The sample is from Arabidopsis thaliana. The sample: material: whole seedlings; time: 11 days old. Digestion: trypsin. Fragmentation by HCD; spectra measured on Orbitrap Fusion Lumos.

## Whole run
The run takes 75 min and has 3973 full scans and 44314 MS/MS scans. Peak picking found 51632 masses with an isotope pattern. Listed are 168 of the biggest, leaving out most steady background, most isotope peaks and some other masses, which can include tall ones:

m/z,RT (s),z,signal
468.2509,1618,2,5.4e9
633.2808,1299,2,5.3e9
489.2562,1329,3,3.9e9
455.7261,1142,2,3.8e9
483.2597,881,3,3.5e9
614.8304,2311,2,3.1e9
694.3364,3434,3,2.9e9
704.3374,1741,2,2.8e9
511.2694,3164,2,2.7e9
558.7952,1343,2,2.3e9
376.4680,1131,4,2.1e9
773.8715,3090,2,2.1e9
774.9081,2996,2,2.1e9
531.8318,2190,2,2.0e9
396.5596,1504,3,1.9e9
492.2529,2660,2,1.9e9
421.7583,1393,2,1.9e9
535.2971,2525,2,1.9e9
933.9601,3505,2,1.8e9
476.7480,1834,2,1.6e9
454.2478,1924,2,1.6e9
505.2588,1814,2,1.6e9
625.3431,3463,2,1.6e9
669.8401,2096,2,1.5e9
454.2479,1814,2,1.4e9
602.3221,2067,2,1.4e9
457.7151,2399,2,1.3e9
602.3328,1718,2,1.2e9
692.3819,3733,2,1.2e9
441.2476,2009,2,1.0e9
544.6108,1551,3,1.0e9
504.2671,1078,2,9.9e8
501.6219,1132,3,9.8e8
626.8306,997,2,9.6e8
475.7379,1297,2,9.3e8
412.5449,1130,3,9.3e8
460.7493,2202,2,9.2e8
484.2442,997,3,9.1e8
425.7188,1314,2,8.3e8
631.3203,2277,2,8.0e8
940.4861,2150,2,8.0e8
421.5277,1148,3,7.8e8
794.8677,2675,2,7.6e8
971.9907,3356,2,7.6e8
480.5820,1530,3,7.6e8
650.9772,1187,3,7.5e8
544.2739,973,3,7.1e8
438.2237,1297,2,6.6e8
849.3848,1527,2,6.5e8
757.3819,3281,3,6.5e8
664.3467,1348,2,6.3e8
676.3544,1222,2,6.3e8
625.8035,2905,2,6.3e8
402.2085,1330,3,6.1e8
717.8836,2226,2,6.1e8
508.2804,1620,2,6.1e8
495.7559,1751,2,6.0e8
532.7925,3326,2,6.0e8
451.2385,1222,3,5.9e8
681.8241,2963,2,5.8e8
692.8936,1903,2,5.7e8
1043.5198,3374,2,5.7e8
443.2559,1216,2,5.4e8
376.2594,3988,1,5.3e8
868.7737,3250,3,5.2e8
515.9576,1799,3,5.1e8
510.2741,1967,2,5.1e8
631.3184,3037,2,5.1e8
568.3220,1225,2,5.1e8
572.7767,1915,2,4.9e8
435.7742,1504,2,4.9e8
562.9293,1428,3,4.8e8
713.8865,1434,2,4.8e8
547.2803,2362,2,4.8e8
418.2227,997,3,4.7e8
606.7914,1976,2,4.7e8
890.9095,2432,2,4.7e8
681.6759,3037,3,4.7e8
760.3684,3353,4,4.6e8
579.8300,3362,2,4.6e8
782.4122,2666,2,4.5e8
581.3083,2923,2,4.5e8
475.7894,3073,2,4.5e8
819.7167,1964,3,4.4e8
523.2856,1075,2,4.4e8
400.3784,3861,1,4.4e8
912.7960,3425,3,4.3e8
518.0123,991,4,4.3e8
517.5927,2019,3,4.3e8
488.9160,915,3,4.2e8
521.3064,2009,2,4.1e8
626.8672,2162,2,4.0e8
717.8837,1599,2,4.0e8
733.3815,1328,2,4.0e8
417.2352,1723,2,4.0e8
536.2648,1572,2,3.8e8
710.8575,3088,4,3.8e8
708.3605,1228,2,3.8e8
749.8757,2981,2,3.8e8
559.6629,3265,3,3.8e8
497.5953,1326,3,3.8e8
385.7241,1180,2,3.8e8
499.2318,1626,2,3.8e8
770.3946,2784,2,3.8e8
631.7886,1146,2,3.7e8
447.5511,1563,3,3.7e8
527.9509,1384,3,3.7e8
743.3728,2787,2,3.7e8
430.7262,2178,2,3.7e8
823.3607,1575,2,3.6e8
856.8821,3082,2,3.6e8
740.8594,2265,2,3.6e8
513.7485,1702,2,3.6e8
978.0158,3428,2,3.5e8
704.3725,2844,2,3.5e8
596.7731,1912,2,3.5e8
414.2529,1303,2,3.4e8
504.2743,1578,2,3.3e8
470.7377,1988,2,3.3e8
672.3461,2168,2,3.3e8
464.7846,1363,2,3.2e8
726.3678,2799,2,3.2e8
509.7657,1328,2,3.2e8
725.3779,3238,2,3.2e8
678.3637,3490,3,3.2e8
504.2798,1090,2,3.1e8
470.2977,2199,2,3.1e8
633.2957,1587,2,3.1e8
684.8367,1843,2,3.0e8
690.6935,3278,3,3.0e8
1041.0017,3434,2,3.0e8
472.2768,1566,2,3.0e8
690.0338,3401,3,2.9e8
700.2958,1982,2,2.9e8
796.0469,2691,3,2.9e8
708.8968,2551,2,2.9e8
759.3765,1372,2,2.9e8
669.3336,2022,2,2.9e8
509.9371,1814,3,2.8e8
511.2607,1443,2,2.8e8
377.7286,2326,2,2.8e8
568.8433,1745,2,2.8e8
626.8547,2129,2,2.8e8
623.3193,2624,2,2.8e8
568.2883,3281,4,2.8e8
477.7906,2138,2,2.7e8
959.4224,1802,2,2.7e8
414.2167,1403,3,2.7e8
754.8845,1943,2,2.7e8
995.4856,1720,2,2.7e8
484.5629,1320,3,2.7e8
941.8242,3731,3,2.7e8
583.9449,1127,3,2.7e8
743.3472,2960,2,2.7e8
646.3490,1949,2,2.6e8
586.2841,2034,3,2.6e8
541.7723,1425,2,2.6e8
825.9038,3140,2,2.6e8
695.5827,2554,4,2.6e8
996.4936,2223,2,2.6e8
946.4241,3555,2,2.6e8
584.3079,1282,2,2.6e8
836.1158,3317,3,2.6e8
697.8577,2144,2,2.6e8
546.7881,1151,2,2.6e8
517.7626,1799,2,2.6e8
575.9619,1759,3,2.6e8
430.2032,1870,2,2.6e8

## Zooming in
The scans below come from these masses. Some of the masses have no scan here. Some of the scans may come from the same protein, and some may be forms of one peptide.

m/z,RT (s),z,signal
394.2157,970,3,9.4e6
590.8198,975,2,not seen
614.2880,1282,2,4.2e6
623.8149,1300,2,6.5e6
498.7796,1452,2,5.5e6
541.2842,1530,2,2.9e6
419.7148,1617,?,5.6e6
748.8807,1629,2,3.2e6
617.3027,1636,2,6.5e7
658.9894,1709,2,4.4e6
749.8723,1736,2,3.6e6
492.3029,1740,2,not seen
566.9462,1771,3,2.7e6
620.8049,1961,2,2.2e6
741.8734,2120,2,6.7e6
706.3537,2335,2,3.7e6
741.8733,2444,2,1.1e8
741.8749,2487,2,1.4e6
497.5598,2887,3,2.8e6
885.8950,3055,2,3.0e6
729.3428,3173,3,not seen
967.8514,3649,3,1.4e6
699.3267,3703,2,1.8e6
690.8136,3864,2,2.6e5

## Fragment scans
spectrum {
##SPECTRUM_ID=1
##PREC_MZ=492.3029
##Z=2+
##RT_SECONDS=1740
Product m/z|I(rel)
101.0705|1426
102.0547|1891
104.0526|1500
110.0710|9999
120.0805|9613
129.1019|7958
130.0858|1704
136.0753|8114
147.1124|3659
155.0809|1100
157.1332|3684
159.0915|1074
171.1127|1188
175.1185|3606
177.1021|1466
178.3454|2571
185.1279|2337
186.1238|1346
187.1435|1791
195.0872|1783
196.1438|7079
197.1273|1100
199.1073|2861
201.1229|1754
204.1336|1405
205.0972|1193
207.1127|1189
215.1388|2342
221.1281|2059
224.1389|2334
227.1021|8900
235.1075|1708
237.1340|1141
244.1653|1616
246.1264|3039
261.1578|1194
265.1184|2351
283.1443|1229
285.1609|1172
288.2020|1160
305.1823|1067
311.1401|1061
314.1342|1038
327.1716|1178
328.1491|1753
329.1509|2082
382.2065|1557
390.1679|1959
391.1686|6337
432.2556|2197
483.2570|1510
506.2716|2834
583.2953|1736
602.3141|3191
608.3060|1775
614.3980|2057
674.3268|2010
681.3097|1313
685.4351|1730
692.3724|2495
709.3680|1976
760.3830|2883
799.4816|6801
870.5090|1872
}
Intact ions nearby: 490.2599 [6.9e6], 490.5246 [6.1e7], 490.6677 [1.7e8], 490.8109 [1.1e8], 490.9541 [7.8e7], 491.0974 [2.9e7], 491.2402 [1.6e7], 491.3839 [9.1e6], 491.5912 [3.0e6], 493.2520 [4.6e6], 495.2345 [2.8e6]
Putative IDs:
- LANANLVLR, 0.90
From: hypothetical protein (AT9943_LOCUS22036, A0A7G2FFY4)
Explained peaks: a2 (157.1332); y1 (175.1185); b2 (185.1279); y2 (288.2020); y5 (614.3980); y6 (685.4351); y7 (799.4816); y8 (870.5090)

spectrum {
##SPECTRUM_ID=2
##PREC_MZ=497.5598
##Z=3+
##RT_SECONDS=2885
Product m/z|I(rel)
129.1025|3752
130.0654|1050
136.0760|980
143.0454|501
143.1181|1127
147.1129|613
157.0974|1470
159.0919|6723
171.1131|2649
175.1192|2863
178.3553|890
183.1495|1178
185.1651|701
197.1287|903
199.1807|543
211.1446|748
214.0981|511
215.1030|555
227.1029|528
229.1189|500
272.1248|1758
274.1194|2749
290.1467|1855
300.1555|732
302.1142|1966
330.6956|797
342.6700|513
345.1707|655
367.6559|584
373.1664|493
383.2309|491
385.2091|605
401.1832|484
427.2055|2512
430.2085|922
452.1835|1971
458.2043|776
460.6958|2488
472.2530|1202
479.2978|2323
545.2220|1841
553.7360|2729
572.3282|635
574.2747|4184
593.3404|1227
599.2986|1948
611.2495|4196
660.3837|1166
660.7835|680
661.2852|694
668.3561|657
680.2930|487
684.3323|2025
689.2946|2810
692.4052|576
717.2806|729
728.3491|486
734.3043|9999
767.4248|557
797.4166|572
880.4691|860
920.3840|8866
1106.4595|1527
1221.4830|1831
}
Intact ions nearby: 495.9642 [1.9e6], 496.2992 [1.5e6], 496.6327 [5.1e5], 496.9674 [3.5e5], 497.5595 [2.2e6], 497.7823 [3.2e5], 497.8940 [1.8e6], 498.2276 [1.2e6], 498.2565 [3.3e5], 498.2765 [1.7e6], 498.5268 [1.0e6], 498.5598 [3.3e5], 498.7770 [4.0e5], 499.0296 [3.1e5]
Putative IDs:
- LGVDWWC[Carbamidomethyl]FHDR, 0.99
From: Xylose isomerase (XYLA, Q9FKK7)
Explained peaks: int. GV-CO (129.1025); a2 (143.1181); int. GV (157.0974); immonium W (159.0919); b2 (171.1131); y1 (175.1192); int. VD (215.1030); int. GVD (272.1248); int. DW-CO (274.1194); y2 (290.1467); int. DW (302.1142); int. WW-CO (345.1707); y5^2 (367.6559); int. WW (373.1664); b4 (385.2091); int. VDW (401.1832); y3 (427.2055); y6-NH3^2 (452.1835); int. GVDW (458.2043); y6^2 (460.6958); y7-NH3^2 (545.2220); y7^2 (553.7360); y4 (574.2747); y8^2 (611.2495); y9^2 (660.7835); y9^2+i (661.2852); y10-H2O^2 (680.2930); y10^2 (689.2946); y5-NH3 (717.2806); y5 (734.3043); y6 (920.3840); y7 (1106.4595); y8 (1221.4830)

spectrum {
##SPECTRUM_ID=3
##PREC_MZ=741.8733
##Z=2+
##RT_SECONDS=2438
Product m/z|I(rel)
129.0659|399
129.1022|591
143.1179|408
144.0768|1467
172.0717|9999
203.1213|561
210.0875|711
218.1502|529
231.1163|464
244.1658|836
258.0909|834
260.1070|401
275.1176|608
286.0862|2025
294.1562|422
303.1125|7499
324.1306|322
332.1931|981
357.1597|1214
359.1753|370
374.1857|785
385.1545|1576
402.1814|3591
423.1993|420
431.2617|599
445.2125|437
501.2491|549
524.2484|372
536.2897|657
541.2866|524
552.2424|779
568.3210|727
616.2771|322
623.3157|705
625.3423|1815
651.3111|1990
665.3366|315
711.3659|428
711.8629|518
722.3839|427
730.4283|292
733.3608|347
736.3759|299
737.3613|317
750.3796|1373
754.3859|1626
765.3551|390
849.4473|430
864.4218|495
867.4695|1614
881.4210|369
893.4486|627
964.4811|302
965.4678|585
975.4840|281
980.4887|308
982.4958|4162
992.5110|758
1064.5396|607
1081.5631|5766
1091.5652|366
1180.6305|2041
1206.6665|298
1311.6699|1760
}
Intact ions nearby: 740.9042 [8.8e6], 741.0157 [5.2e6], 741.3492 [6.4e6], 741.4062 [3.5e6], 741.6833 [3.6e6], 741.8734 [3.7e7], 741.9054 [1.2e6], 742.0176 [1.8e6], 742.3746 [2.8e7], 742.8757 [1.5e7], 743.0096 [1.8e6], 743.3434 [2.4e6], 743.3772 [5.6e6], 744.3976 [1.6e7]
Putative IDs:
- [Carbamyl]-QMVVDIEGHVNKA, 0.90
From: AT4G23670 protein (At4g23670, Q9SUR0)
Explained peaks: a1 (144.0768); b1 (172.0717); int. MV-CO (203.1213); y2 (218.1502); int. MV (231.1163); a2 (275.1176); b2-NH3 (286.0862); int. GHV (294.1562); b2 (303.1125); int. EGH (324.1306); y3 (332.1931); a3 (374.1857); b3-NH3 (385.1545); b3 (402.1814); int. EGHV (423.1993); y4 (431.2617); int. MVVD (445.2125); b4 (501.2491); y10^2 (541.2866); y5 (568.3210); b5 (616.2771); y6 (625.3423); precursor-NH3^2 (733.3608); y7-H2O (736.3759); y7-NH3 (737.3613); y7 (754.3859); y8 (867.4695); y9-H2O (964.4811); y9-NH3 (965.4678); y9 (982.4958); y10-NH3 (1064.5396); y10 (1081.5631); y11 (1180.6305); y12 (1311.6699)

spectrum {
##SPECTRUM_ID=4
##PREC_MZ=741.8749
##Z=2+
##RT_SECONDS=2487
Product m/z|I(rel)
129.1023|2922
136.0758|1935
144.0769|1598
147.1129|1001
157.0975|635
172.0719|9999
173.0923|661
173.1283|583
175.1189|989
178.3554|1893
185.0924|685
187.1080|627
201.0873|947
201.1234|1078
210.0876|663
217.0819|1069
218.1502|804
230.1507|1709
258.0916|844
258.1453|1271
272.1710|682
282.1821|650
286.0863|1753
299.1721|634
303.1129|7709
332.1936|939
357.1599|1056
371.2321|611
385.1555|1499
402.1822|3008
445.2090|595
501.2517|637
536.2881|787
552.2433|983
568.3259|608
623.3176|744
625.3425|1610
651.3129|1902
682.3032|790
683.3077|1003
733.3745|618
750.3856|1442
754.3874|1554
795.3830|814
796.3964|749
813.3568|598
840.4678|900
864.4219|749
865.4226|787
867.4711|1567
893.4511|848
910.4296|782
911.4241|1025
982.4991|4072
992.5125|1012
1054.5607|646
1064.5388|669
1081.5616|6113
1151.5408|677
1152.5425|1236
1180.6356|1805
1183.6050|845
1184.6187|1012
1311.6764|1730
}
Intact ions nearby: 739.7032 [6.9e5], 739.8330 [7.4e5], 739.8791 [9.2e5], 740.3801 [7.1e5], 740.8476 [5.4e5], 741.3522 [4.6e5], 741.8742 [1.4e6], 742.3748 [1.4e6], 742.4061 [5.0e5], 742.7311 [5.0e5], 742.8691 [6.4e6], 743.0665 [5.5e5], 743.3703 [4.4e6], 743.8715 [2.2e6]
Same precursor as scan 3. The peaks in common include that scan's y5, y6, y7, y8, y9, y10, y11 and y12.
Putative IDs:
- [Carbamyl]-QMVVDIEGHVNKA, 0.90
From: AT4G23670 protein (At4g23670, Q9SUR0)
Explained peaks: a1 (144.0769); b1 (172.0719); y2-NH3 (201.1234); y2 (218.1502); b2-NH3 (286.0863); b2 (303.1129); y3 (332.1936); b3-NH3 (385.1555); b3 (402.1822); b4 (501.2517); y5 (568.3259); y6 (625.3425); y7 (754.3874); y8 (867.4711); y9 (982.4991); y10-NH3 (1064.5388); y10 (1081.5616); y11 (1180.6356); y12 (1311.6764)

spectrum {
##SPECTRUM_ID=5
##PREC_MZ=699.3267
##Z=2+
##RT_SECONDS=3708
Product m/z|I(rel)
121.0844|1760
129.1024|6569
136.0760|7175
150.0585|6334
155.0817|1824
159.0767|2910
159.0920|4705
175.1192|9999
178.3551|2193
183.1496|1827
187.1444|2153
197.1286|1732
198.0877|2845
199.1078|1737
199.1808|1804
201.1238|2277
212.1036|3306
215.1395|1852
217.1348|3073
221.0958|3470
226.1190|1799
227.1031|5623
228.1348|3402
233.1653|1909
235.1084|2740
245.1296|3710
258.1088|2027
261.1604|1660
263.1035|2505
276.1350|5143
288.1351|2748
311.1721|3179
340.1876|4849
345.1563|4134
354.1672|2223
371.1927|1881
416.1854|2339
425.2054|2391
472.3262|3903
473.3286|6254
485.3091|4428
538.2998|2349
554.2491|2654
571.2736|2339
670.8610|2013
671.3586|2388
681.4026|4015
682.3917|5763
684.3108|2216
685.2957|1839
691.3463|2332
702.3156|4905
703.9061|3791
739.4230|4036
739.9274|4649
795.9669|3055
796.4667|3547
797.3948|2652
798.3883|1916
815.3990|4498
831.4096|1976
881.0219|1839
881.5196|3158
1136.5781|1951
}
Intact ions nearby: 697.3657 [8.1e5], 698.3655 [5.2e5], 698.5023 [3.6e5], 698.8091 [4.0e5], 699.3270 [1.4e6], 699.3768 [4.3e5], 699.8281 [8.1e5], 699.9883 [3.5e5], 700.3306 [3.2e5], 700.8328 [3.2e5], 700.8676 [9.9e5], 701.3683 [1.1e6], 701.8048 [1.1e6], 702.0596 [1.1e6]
Putative IDs:
- QELAEMIFQSAM, 0.99
From: Xylose isomerase (XYLA, Q9FKK7)
Explained peaks: y1 (150.0585); y2 (221.0958); b2 (258.1088); b3-NH3 (354.1672); b3 (371.1927); b4-NH3 (425.2054); b5-NH3 (554.2491); b5 (571.2736); b6 (702.3156); b7-H2O (797.3948); b7 (815.3990)

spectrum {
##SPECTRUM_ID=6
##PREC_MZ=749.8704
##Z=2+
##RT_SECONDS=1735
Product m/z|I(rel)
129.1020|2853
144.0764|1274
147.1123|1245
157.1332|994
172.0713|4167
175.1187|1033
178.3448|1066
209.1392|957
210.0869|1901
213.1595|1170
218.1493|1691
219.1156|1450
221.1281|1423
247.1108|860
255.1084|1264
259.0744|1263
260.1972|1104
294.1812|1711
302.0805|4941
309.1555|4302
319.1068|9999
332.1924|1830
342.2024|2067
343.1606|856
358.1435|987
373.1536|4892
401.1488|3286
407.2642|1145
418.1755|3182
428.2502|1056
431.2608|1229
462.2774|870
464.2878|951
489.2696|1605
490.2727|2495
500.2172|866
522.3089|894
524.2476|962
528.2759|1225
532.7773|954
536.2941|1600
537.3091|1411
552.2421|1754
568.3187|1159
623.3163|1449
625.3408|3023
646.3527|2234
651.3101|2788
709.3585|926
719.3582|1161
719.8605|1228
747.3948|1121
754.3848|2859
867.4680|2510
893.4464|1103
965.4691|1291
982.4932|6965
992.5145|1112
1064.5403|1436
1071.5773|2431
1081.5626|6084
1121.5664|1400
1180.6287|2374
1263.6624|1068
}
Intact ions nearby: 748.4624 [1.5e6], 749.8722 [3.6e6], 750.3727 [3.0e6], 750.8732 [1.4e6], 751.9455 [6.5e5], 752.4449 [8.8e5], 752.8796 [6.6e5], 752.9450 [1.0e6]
Relative to scan 4, this peptide measures about 15.99 Da heavier. The peaks in common include that scan's y3, y5, y6, y7, y8, y9, y10 and y11. Moved by the same mass: scan 4's b2 to 319.1068, b3 to 418.1755.
Putative IDs:
- [Carbamyl]-QM[Oxidation]VVDIEGHVNKA, 0.85
- none of these, 0.15
From: AT4G23670 protein (At4g23670, Q9SUR0)
Explained peaks: a1 (144.0764); b1 (172.0713); y2 (218.1493); int. M[Oxidation]V-CO (219.1156); int. M[Oxidation]V (247.1108); b2-CH4SO (255.1084); b2-NH3 (302.0805); b2 (319.1068); y3 (332.1924); b3-NH3 (401.1488); b3 (418.1755); y4 (431.2608); b4-NH3 (500.2172); y5 (568.3187); y6 (625.3408); y7 (754.3848); y8 (867.4680); y9-NH3 (965.4691); y9 (982.4932); y10-NH3 (1064.5403); y10 (1081.5626); y11 (1180.6287); y12-CH4SO (1263.6624)

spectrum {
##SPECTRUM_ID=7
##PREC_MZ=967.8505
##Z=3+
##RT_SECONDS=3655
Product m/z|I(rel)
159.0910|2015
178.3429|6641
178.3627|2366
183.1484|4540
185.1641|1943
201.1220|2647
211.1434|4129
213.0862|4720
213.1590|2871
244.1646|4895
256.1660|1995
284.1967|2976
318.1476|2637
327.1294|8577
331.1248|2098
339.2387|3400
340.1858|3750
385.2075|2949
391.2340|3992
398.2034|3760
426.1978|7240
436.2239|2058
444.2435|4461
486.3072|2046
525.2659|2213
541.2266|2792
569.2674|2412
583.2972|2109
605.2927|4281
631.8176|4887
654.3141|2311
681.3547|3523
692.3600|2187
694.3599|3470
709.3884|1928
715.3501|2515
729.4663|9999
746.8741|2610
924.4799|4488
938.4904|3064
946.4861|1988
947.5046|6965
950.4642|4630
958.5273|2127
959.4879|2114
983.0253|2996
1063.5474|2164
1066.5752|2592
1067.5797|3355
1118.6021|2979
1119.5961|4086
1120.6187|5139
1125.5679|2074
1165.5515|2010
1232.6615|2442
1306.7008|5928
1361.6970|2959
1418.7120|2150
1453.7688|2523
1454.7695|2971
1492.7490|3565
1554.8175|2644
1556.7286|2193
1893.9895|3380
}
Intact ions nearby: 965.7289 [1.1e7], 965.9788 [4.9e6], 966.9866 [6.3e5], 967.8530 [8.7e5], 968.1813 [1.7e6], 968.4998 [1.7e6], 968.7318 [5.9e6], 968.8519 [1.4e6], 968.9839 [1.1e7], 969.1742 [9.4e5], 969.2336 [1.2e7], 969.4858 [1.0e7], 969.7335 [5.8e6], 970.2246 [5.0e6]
Putative IDs:
- IDPDNVVLAAPLETFGEYEVPLKFPK, 0.90
From: hypothetical protein (AT9943_LOCUS22036, A0A7G2FFY4)
Explained peaks: a2 (201.1220); y2 (244.1646); int. LAA (256.1660); int. VLA (284.1967); int. PDN (327.1294); int. PLK (339.2387); int. PLE (340.1858); y3 (391.2340); int. PDNV (426.1978); int. PLKF (486.3072); int. PDNVV (525.2659); b6 (654.3141); y6 (729.4663); y16-H2O^2 (938.4904); y16^2 (947.5046); y17^2 (983.0253); y19-NH3^2 (1066.5752); y10-NH3 (1232.6615); y11 (1306.7008); y12 (1453.7688); y12+i (1454.7695); y13 (1554.8175); y16 (1893.9895)

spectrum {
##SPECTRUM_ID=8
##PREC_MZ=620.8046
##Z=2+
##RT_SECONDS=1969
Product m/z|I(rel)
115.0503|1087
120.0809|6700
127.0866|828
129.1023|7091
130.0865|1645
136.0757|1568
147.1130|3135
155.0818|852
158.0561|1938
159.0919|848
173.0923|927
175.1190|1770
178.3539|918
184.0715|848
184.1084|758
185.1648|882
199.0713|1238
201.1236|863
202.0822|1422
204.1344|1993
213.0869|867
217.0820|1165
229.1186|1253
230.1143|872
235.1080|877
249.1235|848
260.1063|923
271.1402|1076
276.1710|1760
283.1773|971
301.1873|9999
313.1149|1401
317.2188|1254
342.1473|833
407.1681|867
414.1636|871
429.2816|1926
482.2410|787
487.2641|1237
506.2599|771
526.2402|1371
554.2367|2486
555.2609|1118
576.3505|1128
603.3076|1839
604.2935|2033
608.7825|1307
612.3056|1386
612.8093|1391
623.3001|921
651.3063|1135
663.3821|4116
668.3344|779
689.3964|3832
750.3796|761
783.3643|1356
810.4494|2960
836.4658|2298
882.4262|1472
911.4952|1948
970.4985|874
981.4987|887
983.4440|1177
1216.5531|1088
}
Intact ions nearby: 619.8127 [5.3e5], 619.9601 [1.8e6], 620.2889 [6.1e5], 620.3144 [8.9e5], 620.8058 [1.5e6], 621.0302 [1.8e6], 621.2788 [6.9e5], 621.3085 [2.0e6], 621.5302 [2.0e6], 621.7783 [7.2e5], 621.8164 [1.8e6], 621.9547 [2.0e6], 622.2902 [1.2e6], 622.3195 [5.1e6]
Putative IDs:
- QMVVDIEGHVN, 0.90
From: AT4G23670 protein (At4g23670, Q9SUR0)
Explained peaks: y1-H2O (115.0503); b2 (260.1063); b3-NH3 (342.1473); y9-H2O^2 (482.2410); y6-NH3 (651.3063); y6 (668.3344); y7 (783.3643); y8 (882.4262); y9 (981.4987)

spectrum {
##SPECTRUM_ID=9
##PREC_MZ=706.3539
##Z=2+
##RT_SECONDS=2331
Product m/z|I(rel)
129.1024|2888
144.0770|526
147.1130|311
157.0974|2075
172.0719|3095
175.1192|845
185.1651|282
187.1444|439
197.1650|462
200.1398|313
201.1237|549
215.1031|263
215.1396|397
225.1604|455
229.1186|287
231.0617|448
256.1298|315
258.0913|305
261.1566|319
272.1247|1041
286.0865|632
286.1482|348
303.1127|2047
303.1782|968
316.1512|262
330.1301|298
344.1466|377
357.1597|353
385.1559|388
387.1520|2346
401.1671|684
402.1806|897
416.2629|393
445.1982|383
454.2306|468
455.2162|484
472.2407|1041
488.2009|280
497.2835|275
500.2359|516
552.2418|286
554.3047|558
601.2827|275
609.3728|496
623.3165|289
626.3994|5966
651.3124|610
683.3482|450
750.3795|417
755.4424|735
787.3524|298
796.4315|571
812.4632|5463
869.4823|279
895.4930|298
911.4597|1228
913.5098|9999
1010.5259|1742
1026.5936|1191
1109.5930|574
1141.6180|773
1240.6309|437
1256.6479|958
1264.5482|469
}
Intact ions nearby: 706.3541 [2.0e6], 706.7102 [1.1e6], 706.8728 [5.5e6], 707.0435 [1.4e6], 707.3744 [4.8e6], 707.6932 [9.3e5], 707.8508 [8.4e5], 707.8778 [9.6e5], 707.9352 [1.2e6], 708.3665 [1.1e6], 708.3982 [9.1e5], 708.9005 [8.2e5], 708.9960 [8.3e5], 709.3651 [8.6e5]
Against scan 3, the neutral mass is about 71.04 Da lighter. Shared peaks include that scan's b1, b2 and b3. Shifted by that mass: scan 3's y2 to 147.1130 (y1 here), y3 to 261.1566 (y2 here), y5 to 497.2835 (y4 here), y6 to 554.3047 (y5 here), y7 to 683.3482 (y6 here).
Putative IDs:
- [Carbamyl]-QMVVDIEGHVNK, 0.85
- none of these, 0.15
From: AT4G23670 protein (At4g23670, Q9SUR0)
Explained peaks: y1-H2O (129.1024); a1 (144.0770); y1 (147.1130); b1 (172.0719); y2 (261.1566); b2-NH3 (286.0865); b2 (303.1127); b3-NH3 (385.1559); b3 (402.1806); y4 (497.2835); y5 (554.3047); y6 (683.3482); y7 (796.4315); y8 (911.4597); y9 (1010.5259); y10 (1109.5930); y11 (1240.6309)

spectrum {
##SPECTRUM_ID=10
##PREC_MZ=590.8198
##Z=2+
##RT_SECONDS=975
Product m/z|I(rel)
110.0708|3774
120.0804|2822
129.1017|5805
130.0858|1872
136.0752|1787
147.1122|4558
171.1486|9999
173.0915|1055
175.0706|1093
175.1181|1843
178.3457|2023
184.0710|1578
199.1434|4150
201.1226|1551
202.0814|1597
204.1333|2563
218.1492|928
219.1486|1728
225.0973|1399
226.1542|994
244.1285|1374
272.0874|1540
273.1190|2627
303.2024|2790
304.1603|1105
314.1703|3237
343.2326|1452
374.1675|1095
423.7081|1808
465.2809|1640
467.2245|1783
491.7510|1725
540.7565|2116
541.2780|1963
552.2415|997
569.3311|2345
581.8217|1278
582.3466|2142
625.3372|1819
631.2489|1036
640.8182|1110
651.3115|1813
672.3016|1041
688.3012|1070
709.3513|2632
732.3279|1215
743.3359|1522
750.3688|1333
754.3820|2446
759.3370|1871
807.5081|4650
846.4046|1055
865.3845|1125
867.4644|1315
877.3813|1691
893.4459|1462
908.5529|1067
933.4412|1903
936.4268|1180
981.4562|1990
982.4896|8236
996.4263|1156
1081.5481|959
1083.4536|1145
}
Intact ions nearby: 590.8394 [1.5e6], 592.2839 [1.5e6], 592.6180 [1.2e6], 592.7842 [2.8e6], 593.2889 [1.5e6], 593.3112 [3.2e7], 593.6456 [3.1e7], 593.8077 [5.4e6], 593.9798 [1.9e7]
Relative to scan 3, this peptide measures about 302.11 Da lighter. Recurring here: scan 3's y2, y6, y7, y8, y9, y10 and y10^2. Shifted by that mass: that scan's b4 to 199.1434 (b2 here), b5 to 314.1703 (b3 here).
Putative IDs:
- VVDIEGHVNKA, 0.99
From: AT4G23670 protein (At4g23670, Q9SUR0)
Explained peaks: immonium H (110.0708); a2 (171.1486); b2 (199.1434); y2-NH3 (201.1226); y2 (218.1492); b3 (314.1703); y9^2 (491.7510); y10^2 (541.2780); y6 (625.3372); b7 (750.3688); y7 (754.3820); y8 (867.4644); y9 (982.4896); y10 (1081.5481)

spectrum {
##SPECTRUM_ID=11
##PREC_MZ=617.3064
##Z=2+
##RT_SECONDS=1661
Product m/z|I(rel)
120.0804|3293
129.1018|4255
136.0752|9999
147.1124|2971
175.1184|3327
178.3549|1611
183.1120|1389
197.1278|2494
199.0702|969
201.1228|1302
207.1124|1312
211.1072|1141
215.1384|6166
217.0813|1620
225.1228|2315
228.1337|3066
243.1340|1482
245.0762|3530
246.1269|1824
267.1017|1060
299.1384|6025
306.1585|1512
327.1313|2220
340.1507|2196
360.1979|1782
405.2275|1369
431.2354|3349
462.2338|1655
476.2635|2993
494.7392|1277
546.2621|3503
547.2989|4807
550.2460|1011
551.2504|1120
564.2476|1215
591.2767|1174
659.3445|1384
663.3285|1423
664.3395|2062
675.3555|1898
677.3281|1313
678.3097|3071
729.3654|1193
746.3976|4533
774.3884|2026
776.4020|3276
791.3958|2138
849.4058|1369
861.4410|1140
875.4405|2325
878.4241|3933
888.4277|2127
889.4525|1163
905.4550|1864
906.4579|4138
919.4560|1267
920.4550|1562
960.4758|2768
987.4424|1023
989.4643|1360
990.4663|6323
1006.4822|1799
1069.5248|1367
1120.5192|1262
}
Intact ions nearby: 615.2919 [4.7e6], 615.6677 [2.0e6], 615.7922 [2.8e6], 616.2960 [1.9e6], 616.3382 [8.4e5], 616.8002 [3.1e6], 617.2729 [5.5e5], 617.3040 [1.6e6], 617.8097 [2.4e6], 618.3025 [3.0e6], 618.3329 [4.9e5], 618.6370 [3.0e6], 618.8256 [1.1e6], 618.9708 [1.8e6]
Putative IDs:
- LNQSLSEWEK, 0.90
From: Tropinone reductase homolog At2g29340 (At2g29340, F4IKM1) (or a close relative)
Explained peaks: y1-H2O (129.1018); y1 (147.1124); b2-NH3 (211.1072); b2 (228.1337); y3 (462.2338); y8-H2O^2 (494.7392); y4 (591.2767); y5 (678.3097); y6 (791.3958); y7 (878.4241); y8-NH3 (989.4643); y8 (1006.4822); y9 (1120.5192)
Probable co-eluting peptide: ELDEQAAAVMR, charge 2, m/z 616.80; its peaks: y1 (175.1184); b2 (243.1340); y2 (306.1585); y3 (405.2275); y4 (476.2635); y5 (547.2989); y7 (746.3976); y8 (875.4405); y9 (990.4663)

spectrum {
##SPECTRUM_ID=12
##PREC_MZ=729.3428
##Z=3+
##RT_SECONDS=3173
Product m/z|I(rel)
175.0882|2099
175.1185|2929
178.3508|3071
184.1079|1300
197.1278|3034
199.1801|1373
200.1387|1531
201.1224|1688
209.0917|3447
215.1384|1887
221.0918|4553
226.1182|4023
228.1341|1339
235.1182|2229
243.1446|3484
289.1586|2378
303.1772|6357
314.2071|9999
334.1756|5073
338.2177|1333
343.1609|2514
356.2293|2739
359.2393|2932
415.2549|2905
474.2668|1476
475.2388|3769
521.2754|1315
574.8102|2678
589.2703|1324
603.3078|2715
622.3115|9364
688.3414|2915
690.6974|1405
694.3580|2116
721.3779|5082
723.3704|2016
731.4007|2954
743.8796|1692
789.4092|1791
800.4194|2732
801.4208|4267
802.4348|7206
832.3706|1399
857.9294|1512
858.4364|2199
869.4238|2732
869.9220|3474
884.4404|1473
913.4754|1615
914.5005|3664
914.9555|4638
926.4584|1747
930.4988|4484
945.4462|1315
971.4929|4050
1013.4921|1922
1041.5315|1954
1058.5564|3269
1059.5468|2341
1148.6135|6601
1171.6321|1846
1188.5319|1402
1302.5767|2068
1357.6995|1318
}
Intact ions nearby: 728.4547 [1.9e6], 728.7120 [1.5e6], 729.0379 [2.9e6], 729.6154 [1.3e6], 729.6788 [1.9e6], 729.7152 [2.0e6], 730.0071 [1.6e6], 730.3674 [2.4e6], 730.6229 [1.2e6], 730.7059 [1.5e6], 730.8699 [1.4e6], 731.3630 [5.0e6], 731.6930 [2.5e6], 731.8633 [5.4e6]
Putative IDs:
- AMEVTHYLGGENYVFWGGR, 0.99
From: Xylose isomerase (XYLA, Q9FKK7)
Explained peaks: a2 (175.0882); y1 (175.1185); y3 (289.1586); y4 (475.2388); y5 (622.3115); y6 (721.3779); b7 (832.3706); y7 (884.4404); b8 (945.4462); b11 (1188.5319); b12 (1302.5767)
Probable co-eluting peptide: YGLLC[Carbamidomethyl]GSDGLPHLIVNGDQR, charge 3, m/z 728.70; its peaks: b2 (221.0918); y2 (303.1772); b3 (334.1756); y5 (589.2703); y7 (801.4208); y8 (914.5005); y10 (1148.6135)

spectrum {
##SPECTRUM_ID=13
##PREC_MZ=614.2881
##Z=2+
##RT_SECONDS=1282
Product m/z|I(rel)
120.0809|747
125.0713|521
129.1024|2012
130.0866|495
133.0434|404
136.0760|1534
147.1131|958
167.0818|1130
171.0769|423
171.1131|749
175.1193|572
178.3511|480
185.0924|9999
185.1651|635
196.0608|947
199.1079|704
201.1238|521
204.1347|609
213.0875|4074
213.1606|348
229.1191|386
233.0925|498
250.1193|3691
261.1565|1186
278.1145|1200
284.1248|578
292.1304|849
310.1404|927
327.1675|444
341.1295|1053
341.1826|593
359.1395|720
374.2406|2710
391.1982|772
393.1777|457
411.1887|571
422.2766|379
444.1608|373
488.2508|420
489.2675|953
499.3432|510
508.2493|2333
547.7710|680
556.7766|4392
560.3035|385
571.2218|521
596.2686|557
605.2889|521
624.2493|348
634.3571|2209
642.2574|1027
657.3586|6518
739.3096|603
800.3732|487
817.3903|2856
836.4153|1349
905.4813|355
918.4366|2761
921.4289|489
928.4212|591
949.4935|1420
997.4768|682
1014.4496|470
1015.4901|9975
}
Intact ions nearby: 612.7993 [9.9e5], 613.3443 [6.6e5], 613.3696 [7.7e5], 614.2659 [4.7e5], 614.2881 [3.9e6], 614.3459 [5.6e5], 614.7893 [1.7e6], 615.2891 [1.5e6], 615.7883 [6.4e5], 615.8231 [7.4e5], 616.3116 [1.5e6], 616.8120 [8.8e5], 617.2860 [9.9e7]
Putative IDs:
- DPPTC[Carbamidomethyl]PADLGGK, 0.99
From: Xylose isomerase (XYLA, Q9FKK7)
Explained peaks: y1-H2O (129.1024); y1-NH3 (130.0866); immonium C(cam) (133.0434); y1 (147.1131); int. LG (171.1131); a2 (185.0924); int. PT (199.1079); int. DL-CO (201.1238); y2 (204.1347); b2 (213.0875); int. DL (229.1191); y3 (261.1565); int. PAD (284.1248); b3-H2O (292.1304); b3 (310.1404); int. PTC[Carbamidomethyl]-H2O (341.1295); int. PTC[Carbamidomethyl] (359.1395); y4 (374.2406); b4-H2O (393.1777); b4 (411.1887); y5 (489.2675); y10^2 (508.2493); y11-H2O^2 (547.7710); y11^2 (556.7766); y6 (560.3035); b5 (571.2218); precursor-H2O^2 (605.2889); int. PTC[Carbamidomethyl]PAD (642.2574); y7 (657.3586); b7 (739.3096); y8 (817.3903); y9 (918.4366); y10-H2O (997.4768); y10 (1015.4901)

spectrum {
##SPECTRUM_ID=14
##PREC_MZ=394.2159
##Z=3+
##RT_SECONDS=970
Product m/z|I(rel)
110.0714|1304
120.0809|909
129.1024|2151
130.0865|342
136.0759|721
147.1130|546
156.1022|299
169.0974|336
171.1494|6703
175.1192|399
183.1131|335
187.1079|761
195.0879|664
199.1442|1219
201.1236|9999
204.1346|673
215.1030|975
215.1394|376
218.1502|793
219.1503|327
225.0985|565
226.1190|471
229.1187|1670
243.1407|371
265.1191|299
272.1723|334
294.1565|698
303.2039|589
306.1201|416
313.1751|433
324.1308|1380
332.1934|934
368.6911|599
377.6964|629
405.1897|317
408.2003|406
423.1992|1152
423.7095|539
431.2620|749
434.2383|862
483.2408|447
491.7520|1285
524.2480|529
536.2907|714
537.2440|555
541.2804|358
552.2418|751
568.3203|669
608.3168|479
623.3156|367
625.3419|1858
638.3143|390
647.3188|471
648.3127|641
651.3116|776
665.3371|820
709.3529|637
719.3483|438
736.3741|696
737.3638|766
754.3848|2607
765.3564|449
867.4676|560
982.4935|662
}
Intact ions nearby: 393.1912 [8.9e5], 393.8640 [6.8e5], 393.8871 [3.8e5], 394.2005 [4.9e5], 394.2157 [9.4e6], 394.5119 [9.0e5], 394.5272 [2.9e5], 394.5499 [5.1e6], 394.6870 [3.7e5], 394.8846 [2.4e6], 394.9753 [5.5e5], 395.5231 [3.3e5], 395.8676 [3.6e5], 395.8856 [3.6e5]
Same neutral mass as scan 10, at another charge and at about the same time. Shared peaks include that scan's b2, y2, y6, y7, y8, y9, y9^2 and y10^2.
Putative IDs:
- VVDIEGHVNKA, 0.99
From: AT4G23670 protein (At4g23670, Q9SUR0)
Explained peaks: immonium H (110.0714); a2 (171.1494); int. VD-CO (187.1079); int. GH (195.0879); b2 (199.1442); y2-NH3 (201.1236); int. VD (215.1030); y2 (218.1502); int. DI (229.1187); int. GHV (294.1565); int. EGH-H2O (306.1201); y6^2 (313.1751); int. EGH (324.1308); y3 (332.1934); y7-H2O^2 (368.6911); y7^2 (377.6964); int. GHVN (408.2003); int. EGHV (423.1992); y4 (431.2620); y8^2 (434.2383); y9-NH3^2 (483.2408); y9^2 (491.7520); y10^2 (541.2804); y5 (568.3203); y6-NH3 (608.3168); y6 (625.3419); y7-H2O (736.3741); y7-NH3 (737.3638); y7 (754.3848); y8 (867.4676); y9 (982.4935)

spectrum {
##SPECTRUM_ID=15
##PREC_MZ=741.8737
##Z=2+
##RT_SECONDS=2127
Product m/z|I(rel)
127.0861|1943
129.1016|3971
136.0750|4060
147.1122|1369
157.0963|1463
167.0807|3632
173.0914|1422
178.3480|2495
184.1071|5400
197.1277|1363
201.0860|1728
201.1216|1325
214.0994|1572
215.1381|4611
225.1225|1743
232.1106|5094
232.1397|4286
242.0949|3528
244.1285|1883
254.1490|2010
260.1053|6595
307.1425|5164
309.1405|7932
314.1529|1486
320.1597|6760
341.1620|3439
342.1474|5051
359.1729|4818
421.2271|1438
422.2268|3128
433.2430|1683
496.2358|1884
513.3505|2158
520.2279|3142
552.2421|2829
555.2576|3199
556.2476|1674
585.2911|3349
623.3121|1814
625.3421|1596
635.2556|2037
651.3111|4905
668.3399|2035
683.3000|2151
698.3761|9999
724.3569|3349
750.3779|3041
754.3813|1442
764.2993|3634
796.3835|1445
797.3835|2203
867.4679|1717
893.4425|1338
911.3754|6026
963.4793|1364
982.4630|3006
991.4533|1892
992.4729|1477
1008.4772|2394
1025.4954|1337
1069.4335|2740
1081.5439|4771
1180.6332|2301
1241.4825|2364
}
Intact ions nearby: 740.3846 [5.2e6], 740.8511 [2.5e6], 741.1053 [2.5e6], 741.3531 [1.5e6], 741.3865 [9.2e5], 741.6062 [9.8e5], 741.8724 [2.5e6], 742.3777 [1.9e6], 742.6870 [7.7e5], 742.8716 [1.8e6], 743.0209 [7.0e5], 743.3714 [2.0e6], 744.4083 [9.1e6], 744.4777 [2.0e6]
Putative IDs:
- QMVVDIEGHVNK[Carbamyl]A, 0.40
- none of these, 0.60
From: AT4G23670 protein (At4g23670, Q9SUR0), if the peptide is right
Explained peaks: a2 (232.1106); b2-H2O (242.0949); y2-NH3 (244.1285); b2 (260.1053); b3-H2O (341.1620); b3-NH3 (342.1474); b3 (359.1729); b9-H2O^2 (496.2358); b5-H2O (555.2576); b5-NH3 (556.2476); y6-NH3 (651.3111); y6 (668.3399); y7 (797.3835); y8-NH3 (893.4425); b9-H2O (991.4533); y9-NH3 (1008.4772); y9 (1025.4954)

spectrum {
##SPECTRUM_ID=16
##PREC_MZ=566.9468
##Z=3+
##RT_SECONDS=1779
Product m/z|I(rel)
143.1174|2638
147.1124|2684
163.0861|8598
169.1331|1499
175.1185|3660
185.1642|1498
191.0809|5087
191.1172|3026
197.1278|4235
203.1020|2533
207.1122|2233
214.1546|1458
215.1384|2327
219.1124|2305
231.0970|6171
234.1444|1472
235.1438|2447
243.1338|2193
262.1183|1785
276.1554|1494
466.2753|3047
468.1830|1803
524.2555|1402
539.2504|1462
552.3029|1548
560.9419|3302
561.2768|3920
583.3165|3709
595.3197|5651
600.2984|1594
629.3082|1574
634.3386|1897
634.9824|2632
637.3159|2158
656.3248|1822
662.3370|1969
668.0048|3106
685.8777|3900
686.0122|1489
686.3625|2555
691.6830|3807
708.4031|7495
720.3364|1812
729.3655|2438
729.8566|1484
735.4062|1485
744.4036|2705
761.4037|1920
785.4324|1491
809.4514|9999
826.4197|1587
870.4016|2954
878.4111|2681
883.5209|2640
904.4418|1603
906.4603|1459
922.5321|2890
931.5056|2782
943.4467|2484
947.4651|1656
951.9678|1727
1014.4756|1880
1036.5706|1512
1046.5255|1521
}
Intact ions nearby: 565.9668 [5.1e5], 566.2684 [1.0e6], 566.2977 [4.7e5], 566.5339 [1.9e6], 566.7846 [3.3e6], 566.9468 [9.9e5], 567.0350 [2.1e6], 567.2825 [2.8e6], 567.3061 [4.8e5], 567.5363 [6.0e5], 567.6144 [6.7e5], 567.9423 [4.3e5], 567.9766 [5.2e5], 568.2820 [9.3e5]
Putative IDs:
- QIEEGKADFEYLEK, 0.90
From: Xylose isomerase (XYLA, Q9FKK7)
Explained peaks: y1 (147.1124); a2 (214.1546); y2 (276.1554); y13^3 (524.2555); b5-H2O (539.2504); y4 (552.3029); precursor-H2O^3 (560.9419); precursor-H2O^3+i (561.2768); y10^2 (600.2984); y12-H2O^2 (720.3364); y7 (943.4467); y8 (1014.4756)

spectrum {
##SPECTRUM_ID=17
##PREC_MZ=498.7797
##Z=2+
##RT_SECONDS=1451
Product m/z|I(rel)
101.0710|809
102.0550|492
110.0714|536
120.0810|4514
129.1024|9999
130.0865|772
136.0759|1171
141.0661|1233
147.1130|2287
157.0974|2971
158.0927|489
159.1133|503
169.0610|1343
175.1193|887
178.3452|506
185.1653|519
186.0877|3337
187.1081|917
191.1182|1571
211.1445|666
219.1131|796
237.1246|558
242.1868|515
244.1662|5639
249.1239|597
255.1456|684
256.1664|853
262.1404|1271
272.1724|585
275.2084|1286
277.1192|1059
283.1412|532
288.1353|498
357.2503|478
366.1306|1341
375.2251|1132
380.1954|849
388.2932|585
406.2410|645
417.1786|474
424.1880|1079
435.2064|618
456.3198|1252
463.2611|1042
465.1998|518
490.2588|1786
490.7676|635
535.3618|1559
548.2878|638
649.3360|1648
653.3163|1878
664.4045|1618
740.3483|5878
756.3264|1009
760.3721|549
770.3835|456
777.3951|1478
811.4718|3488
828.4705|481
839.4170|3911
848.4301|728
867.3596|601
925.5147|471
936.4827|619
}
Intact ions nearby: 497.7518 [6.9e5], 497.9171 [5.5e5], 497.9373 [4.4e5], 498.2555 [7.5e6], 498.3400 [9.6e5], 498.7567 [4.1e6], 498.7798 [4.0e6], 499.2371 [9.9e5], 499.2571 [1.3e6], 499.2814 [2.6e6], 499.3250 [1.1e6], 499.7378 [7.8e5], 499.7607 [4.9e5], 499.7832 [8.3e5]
Putative IDs:
- ANFEFLKK, 0.99
From: Xylose isomerase (XYLA, Q9FKK7)
Explained peaks: immonium E (102.0550); immonium F (120.0810); y1-H2O (129.1024); y1-NH3 (130.0865); y1 (147.1130); a2 (158.0927); b2-NH3 (169.0610); b2 (186.0877); y2 (275.2084); y3 (388.2932); y6^2 (406.2410); int. FEF (424.1880); y7^2 (463.2611); y4 (535.3618); y5 (664.4045); y6 (811.4718); y7 (925.5147)
Probable co-eluting peptide: FAQTLMER, charge 2, m/z 498.25; its peaks: y1 (175.1193); b2 (219.1131); y3 (435.2064); y4 (548.2878); y5 (649.3360); y6 (777.3951); y7 (848.4301)

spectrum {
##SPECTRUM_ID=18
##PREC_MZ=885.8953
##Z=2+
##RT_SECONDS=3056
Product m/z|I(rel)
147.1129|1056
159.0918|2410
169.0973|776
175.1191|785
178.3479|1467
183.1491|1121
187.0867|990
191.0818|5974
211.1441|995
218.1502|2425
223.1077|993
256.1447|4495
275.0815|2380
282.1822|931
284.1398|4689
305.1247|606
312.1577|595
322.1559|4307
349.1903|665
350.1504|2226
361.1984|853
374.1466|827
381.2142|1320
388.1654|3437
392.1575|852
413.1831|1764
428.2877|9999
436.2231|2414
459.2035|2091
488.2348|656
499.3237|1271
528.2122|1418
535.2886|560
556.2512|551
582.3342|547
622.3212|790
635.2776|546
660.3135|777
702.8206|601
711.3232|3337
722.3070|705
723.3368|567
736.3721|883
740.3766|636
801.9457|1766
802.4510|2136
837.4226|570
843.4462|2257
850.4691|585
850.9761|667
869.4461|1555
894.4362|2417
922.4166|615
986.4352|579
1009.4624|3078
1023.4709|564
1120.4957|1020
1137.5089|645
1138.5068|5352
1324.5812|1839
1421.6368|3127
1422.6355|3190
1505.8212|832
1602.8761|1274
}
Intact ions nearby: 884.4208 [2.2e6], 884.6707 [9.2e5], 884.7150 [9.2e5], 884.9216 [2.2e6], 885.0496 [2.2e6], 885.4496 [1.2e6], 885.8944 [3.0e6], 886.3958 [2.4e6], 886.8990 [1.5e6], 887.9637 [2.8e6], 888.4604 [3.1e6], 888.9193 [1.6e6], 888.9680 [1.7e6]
Putative IDs:
- YWPWEDGTNSVSMAK, 0.99
From: Xylose isomerase (XYLA, Q9FKK7)
Explained peaks: y1 (147.1129); immonium W (159.0918); y2 (218.1502); a2 (322.1559); y3 (349.1903); b2 (350.1504); int. PWE (413.1831); y4 (436.2231); int. PWED (528.2122); y5 (535.2886); y6 (622.3212); y13^2 (711.3232); y7 (736.3721); y8 (837.4226); y9 (894.4362); y10 (1009.4624); y11-H2O (1120.4957); y11 (1138.5068); y12 (1324.5812); y13 (1421.6368); y13+i (1422.6355)

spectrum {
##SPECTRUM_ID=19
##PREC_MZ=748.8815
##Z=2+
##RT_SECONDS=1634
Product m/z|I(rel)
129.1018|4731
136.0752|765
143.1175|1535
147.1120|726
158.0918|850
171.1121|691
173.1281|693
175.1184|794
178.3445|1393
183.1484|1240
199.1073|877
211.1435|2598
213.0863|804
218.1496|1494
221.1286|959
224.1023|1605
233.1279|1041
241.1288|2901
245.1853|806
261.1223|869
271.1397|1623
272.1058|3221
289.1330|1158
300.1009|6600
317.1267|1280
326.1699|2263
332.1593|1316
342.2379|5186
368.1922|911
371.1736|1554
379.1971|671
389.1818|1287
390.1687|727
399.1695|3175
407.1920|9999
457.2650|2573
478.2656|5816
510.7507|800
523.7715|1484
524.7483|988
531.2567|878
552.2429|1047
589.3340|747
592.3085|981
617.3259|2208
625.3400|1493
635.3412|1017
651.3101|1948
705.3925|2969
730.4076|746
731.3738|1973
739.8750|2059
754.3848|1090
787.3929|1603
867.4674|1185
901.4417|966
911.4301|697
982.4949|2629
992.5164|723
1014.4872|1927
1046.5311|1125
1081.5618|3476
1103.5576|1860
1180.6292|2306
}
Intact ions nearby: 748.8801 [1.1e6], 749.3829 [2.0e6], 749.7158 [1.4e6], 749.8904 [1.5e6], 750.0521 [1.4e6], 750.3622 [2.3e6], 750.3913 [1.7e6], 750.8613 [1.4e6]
Putative IDs:
- [Carbamidomethyl]-QMVVDIEGHVNKA, 0.40
- QM[Carbamidomethyl]VVDIEGHVNKA, 0.25
- none of these, 0.35
From: AT4G23670 protein (At4g23670, Q9SUR0), if the peptide is right
Explained peaks (first sequence): a1 (158.0918); y2 (218.1496); a2 (289.1330); b2-NH3 (300.1009); b2 (317.1267); b3-NH3 (399.1695); b9-H2O^2 (524.7483); y6 (625.3400); precursor-H2O^2 (739.8750); y7 (754.3848); y8 (867.4674); b8-H2O (911.4301); y9 (982.4949); y10 (1081.5618); y11 (1180.6292)

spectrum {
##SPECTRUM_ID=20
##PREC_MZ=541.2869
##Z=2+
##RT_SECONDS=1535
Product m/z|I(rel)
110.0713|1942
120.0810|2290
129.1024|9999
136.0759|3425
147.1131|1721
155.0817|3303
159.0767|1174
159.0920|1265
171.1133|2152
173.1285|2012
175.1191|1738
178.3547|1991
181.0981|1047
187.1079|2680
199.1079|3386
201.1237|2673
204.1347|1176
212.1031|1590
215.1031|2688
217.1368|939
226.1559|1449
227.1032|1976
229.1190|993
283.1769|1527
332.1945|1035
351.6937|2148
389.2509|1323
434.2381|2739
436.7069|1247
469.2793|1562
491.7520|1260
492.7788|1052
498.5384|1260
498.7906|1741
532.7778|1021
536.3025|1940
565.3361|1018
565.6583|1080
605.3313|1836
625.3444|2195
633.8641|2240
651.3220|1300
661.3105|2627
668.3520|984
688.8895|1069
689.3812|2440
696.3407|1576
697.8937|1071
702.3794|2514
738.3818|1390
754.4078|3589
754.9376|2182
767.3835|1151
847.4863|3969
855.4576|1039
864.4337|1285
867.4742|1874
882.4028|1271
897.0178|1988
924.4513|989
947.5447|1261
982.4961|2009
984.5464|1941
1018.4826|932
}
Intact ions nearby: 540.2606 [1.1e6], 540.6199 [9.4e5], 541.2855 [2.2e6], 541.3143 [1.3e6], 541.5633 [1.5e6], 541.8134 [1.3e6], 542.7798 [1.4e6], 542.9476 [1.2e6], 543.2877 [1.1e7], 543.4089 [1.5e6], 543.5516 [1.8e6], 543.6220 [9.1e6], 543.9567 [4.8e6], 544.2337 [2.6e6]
Relative to scan 10, this peptide measures about 99.07 Da lighter. Shared peaks include scan 10's y6, y8, y9 and y9^2. Moved by the same mass: scan 10's b3 to 215.1031 (b2 here).
Putative IDs:
- VDIEGHVNKA, 0.99
From: AT4G23670 protein (At4g23670, Q9SUR0)
Explained peaks: immonium H (110.0713); a2 (187.1079); y2-NH3 (201.1237); b2 (215.1031); y3 (332.1945); y8^2 (434.2381); y9^2 (491.7520); precursor-NH3^2 (532.7778); y6 (625.3444); b6 (651.3220); b8 (864.4337); y8 (867.4742); y9 (982.4961)

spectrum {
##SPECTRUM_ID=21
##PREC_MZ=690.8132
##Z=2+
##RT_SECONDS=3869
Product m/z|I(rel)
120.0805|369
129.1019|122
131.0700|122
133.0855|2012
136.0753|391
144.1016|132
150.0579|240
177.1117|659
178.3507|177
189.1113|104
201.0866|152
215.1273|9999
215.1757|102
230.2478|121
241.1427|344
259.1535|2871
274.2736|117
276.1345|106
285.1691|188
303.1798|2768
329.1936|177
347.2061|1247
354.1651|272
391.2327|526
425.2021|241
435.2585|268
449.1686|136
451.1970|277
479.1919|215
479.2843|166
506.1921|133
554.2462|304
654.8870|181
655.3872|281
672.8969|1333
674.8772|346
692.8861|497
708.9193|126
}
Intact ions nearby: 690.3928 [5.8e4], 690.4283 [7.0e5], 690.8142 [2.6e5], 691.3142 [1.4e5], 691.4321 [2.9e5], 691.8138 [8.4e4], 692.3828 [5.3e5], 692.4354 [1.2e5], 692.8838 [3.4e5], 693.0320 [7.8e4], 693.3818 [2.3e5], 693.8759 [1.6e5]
Compared with scan 5, this peptide measures about 17.03 Da lighter. Recurring here: that scan's y1. Moved by the same mass: scan 5's b3 to 354.1651, b5 to 554.2462.
Putative IDs:
- [Gln->pyro-Glu]-QELAEMIFQSAM, 0.90
From: Xylose isomerase (XYLA, Q9FKK7)
Explained peaks: immonium F (120.0805); y1 (150.0579); b3 (354.1651); b4 (425.2021); b5 (554.2462)

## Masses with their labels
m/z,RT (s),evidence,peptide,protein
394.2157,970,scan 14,VVDIEGHVNKA,AT4G23670 protein (Q9SUR0)
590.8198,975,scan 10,VVDIEGHVNKA,AT4G23670 protein (Q9SUR0)
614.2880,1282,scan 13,DPPTC[Carbamidomethyl]PADLGGK,XYLA
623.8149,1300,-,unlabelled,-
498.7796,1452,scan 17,ANFEFLKK,XYLA
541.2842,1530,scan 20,VDIEGHVNKA,AT4G23670 protein (Q9SUR0)
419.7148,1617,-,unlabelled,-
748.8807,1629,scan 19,[Carbamidomethyl]-QMVVDIEGHVNKA (only a guess),"AT4G23670 protein (Q9SUR0), if the peptide is right"
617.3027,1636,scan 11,LNQSLSEWEK,At2g29340 (or a close relative)
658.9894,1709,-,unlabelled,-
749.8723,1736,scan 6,[Carbamyl]-QM[Oxidation]VVDIEGHVNKA,AT4G23670 protein (Q9SUR0)
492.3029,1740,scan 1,LANANLVLR,hypothetical protein (A0A7G2FFY4)
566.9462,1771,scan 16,QIEEGKADFEYLEK,XYLA
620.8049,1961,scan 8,QMVVDIEGHVN,AT4G23670 protein (Q9SUR0)
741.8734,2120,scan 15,QMVVDIEGHVNK[Carbamyl]A (only a guess),"AT4G23670 protein (Q9SUR0), if the peptide is right"
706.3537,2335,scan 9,[Carbamyl]-QMVVDIEGHVNK,AT4G23670 protein (Q9SUR0)
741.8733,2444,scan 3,[Carbamyl]-QMVVDIEGHVNKA,AT4G23670 protein (Q9SUR0)
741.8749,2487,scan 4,[Carbamyl]-QMVVDIEGHVNKA,AT4G23670 protein (Q9SUR0)
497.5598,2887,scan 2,LGVDWWC[Carbamidomethyl]FHDR,XYLA
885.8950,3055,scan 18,YWPWEDGTNSVSMAK,XYLA
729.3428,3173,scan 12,AMEVTHYLGGENYVFWGGR,XYLA
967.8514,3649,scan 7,IDPDNVVLAAPLETFGEYEVPLKFPK,hypothetical protein (A0A7G2FFY4)
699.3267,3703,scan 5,QELAEMIFQSAM,XYLA
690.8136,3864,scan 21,[Gln->pyro-Glu]-QELAEMIFQSAM,XYLA

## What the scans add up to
- Scans 1 and 7: 2 peptides of hypothetical protein (AT9943_LOCUS22036, A0A7G2FFY4). These scans cover residues 127-135 and 176-201 of its 1845 residues.
- Scans 2, 5, 12, 13, 16, 17, 18 and 21: 7 peptides of Xylose isomerase (XYLA, Q9FKK7). These scans cover residues 23-34, 107-121, 126-144, 214-232, 438-451 and 466-477 of its 477 residues.
- Scans 3, 4, 6, 8, 9, 10, 14 and 20: 5 peptides of AT4G23670 protein (At4g23670, Q9SUR0). These scans cover residues 139-151 of its 151 residues. Scans 15 and 19 may belong here too.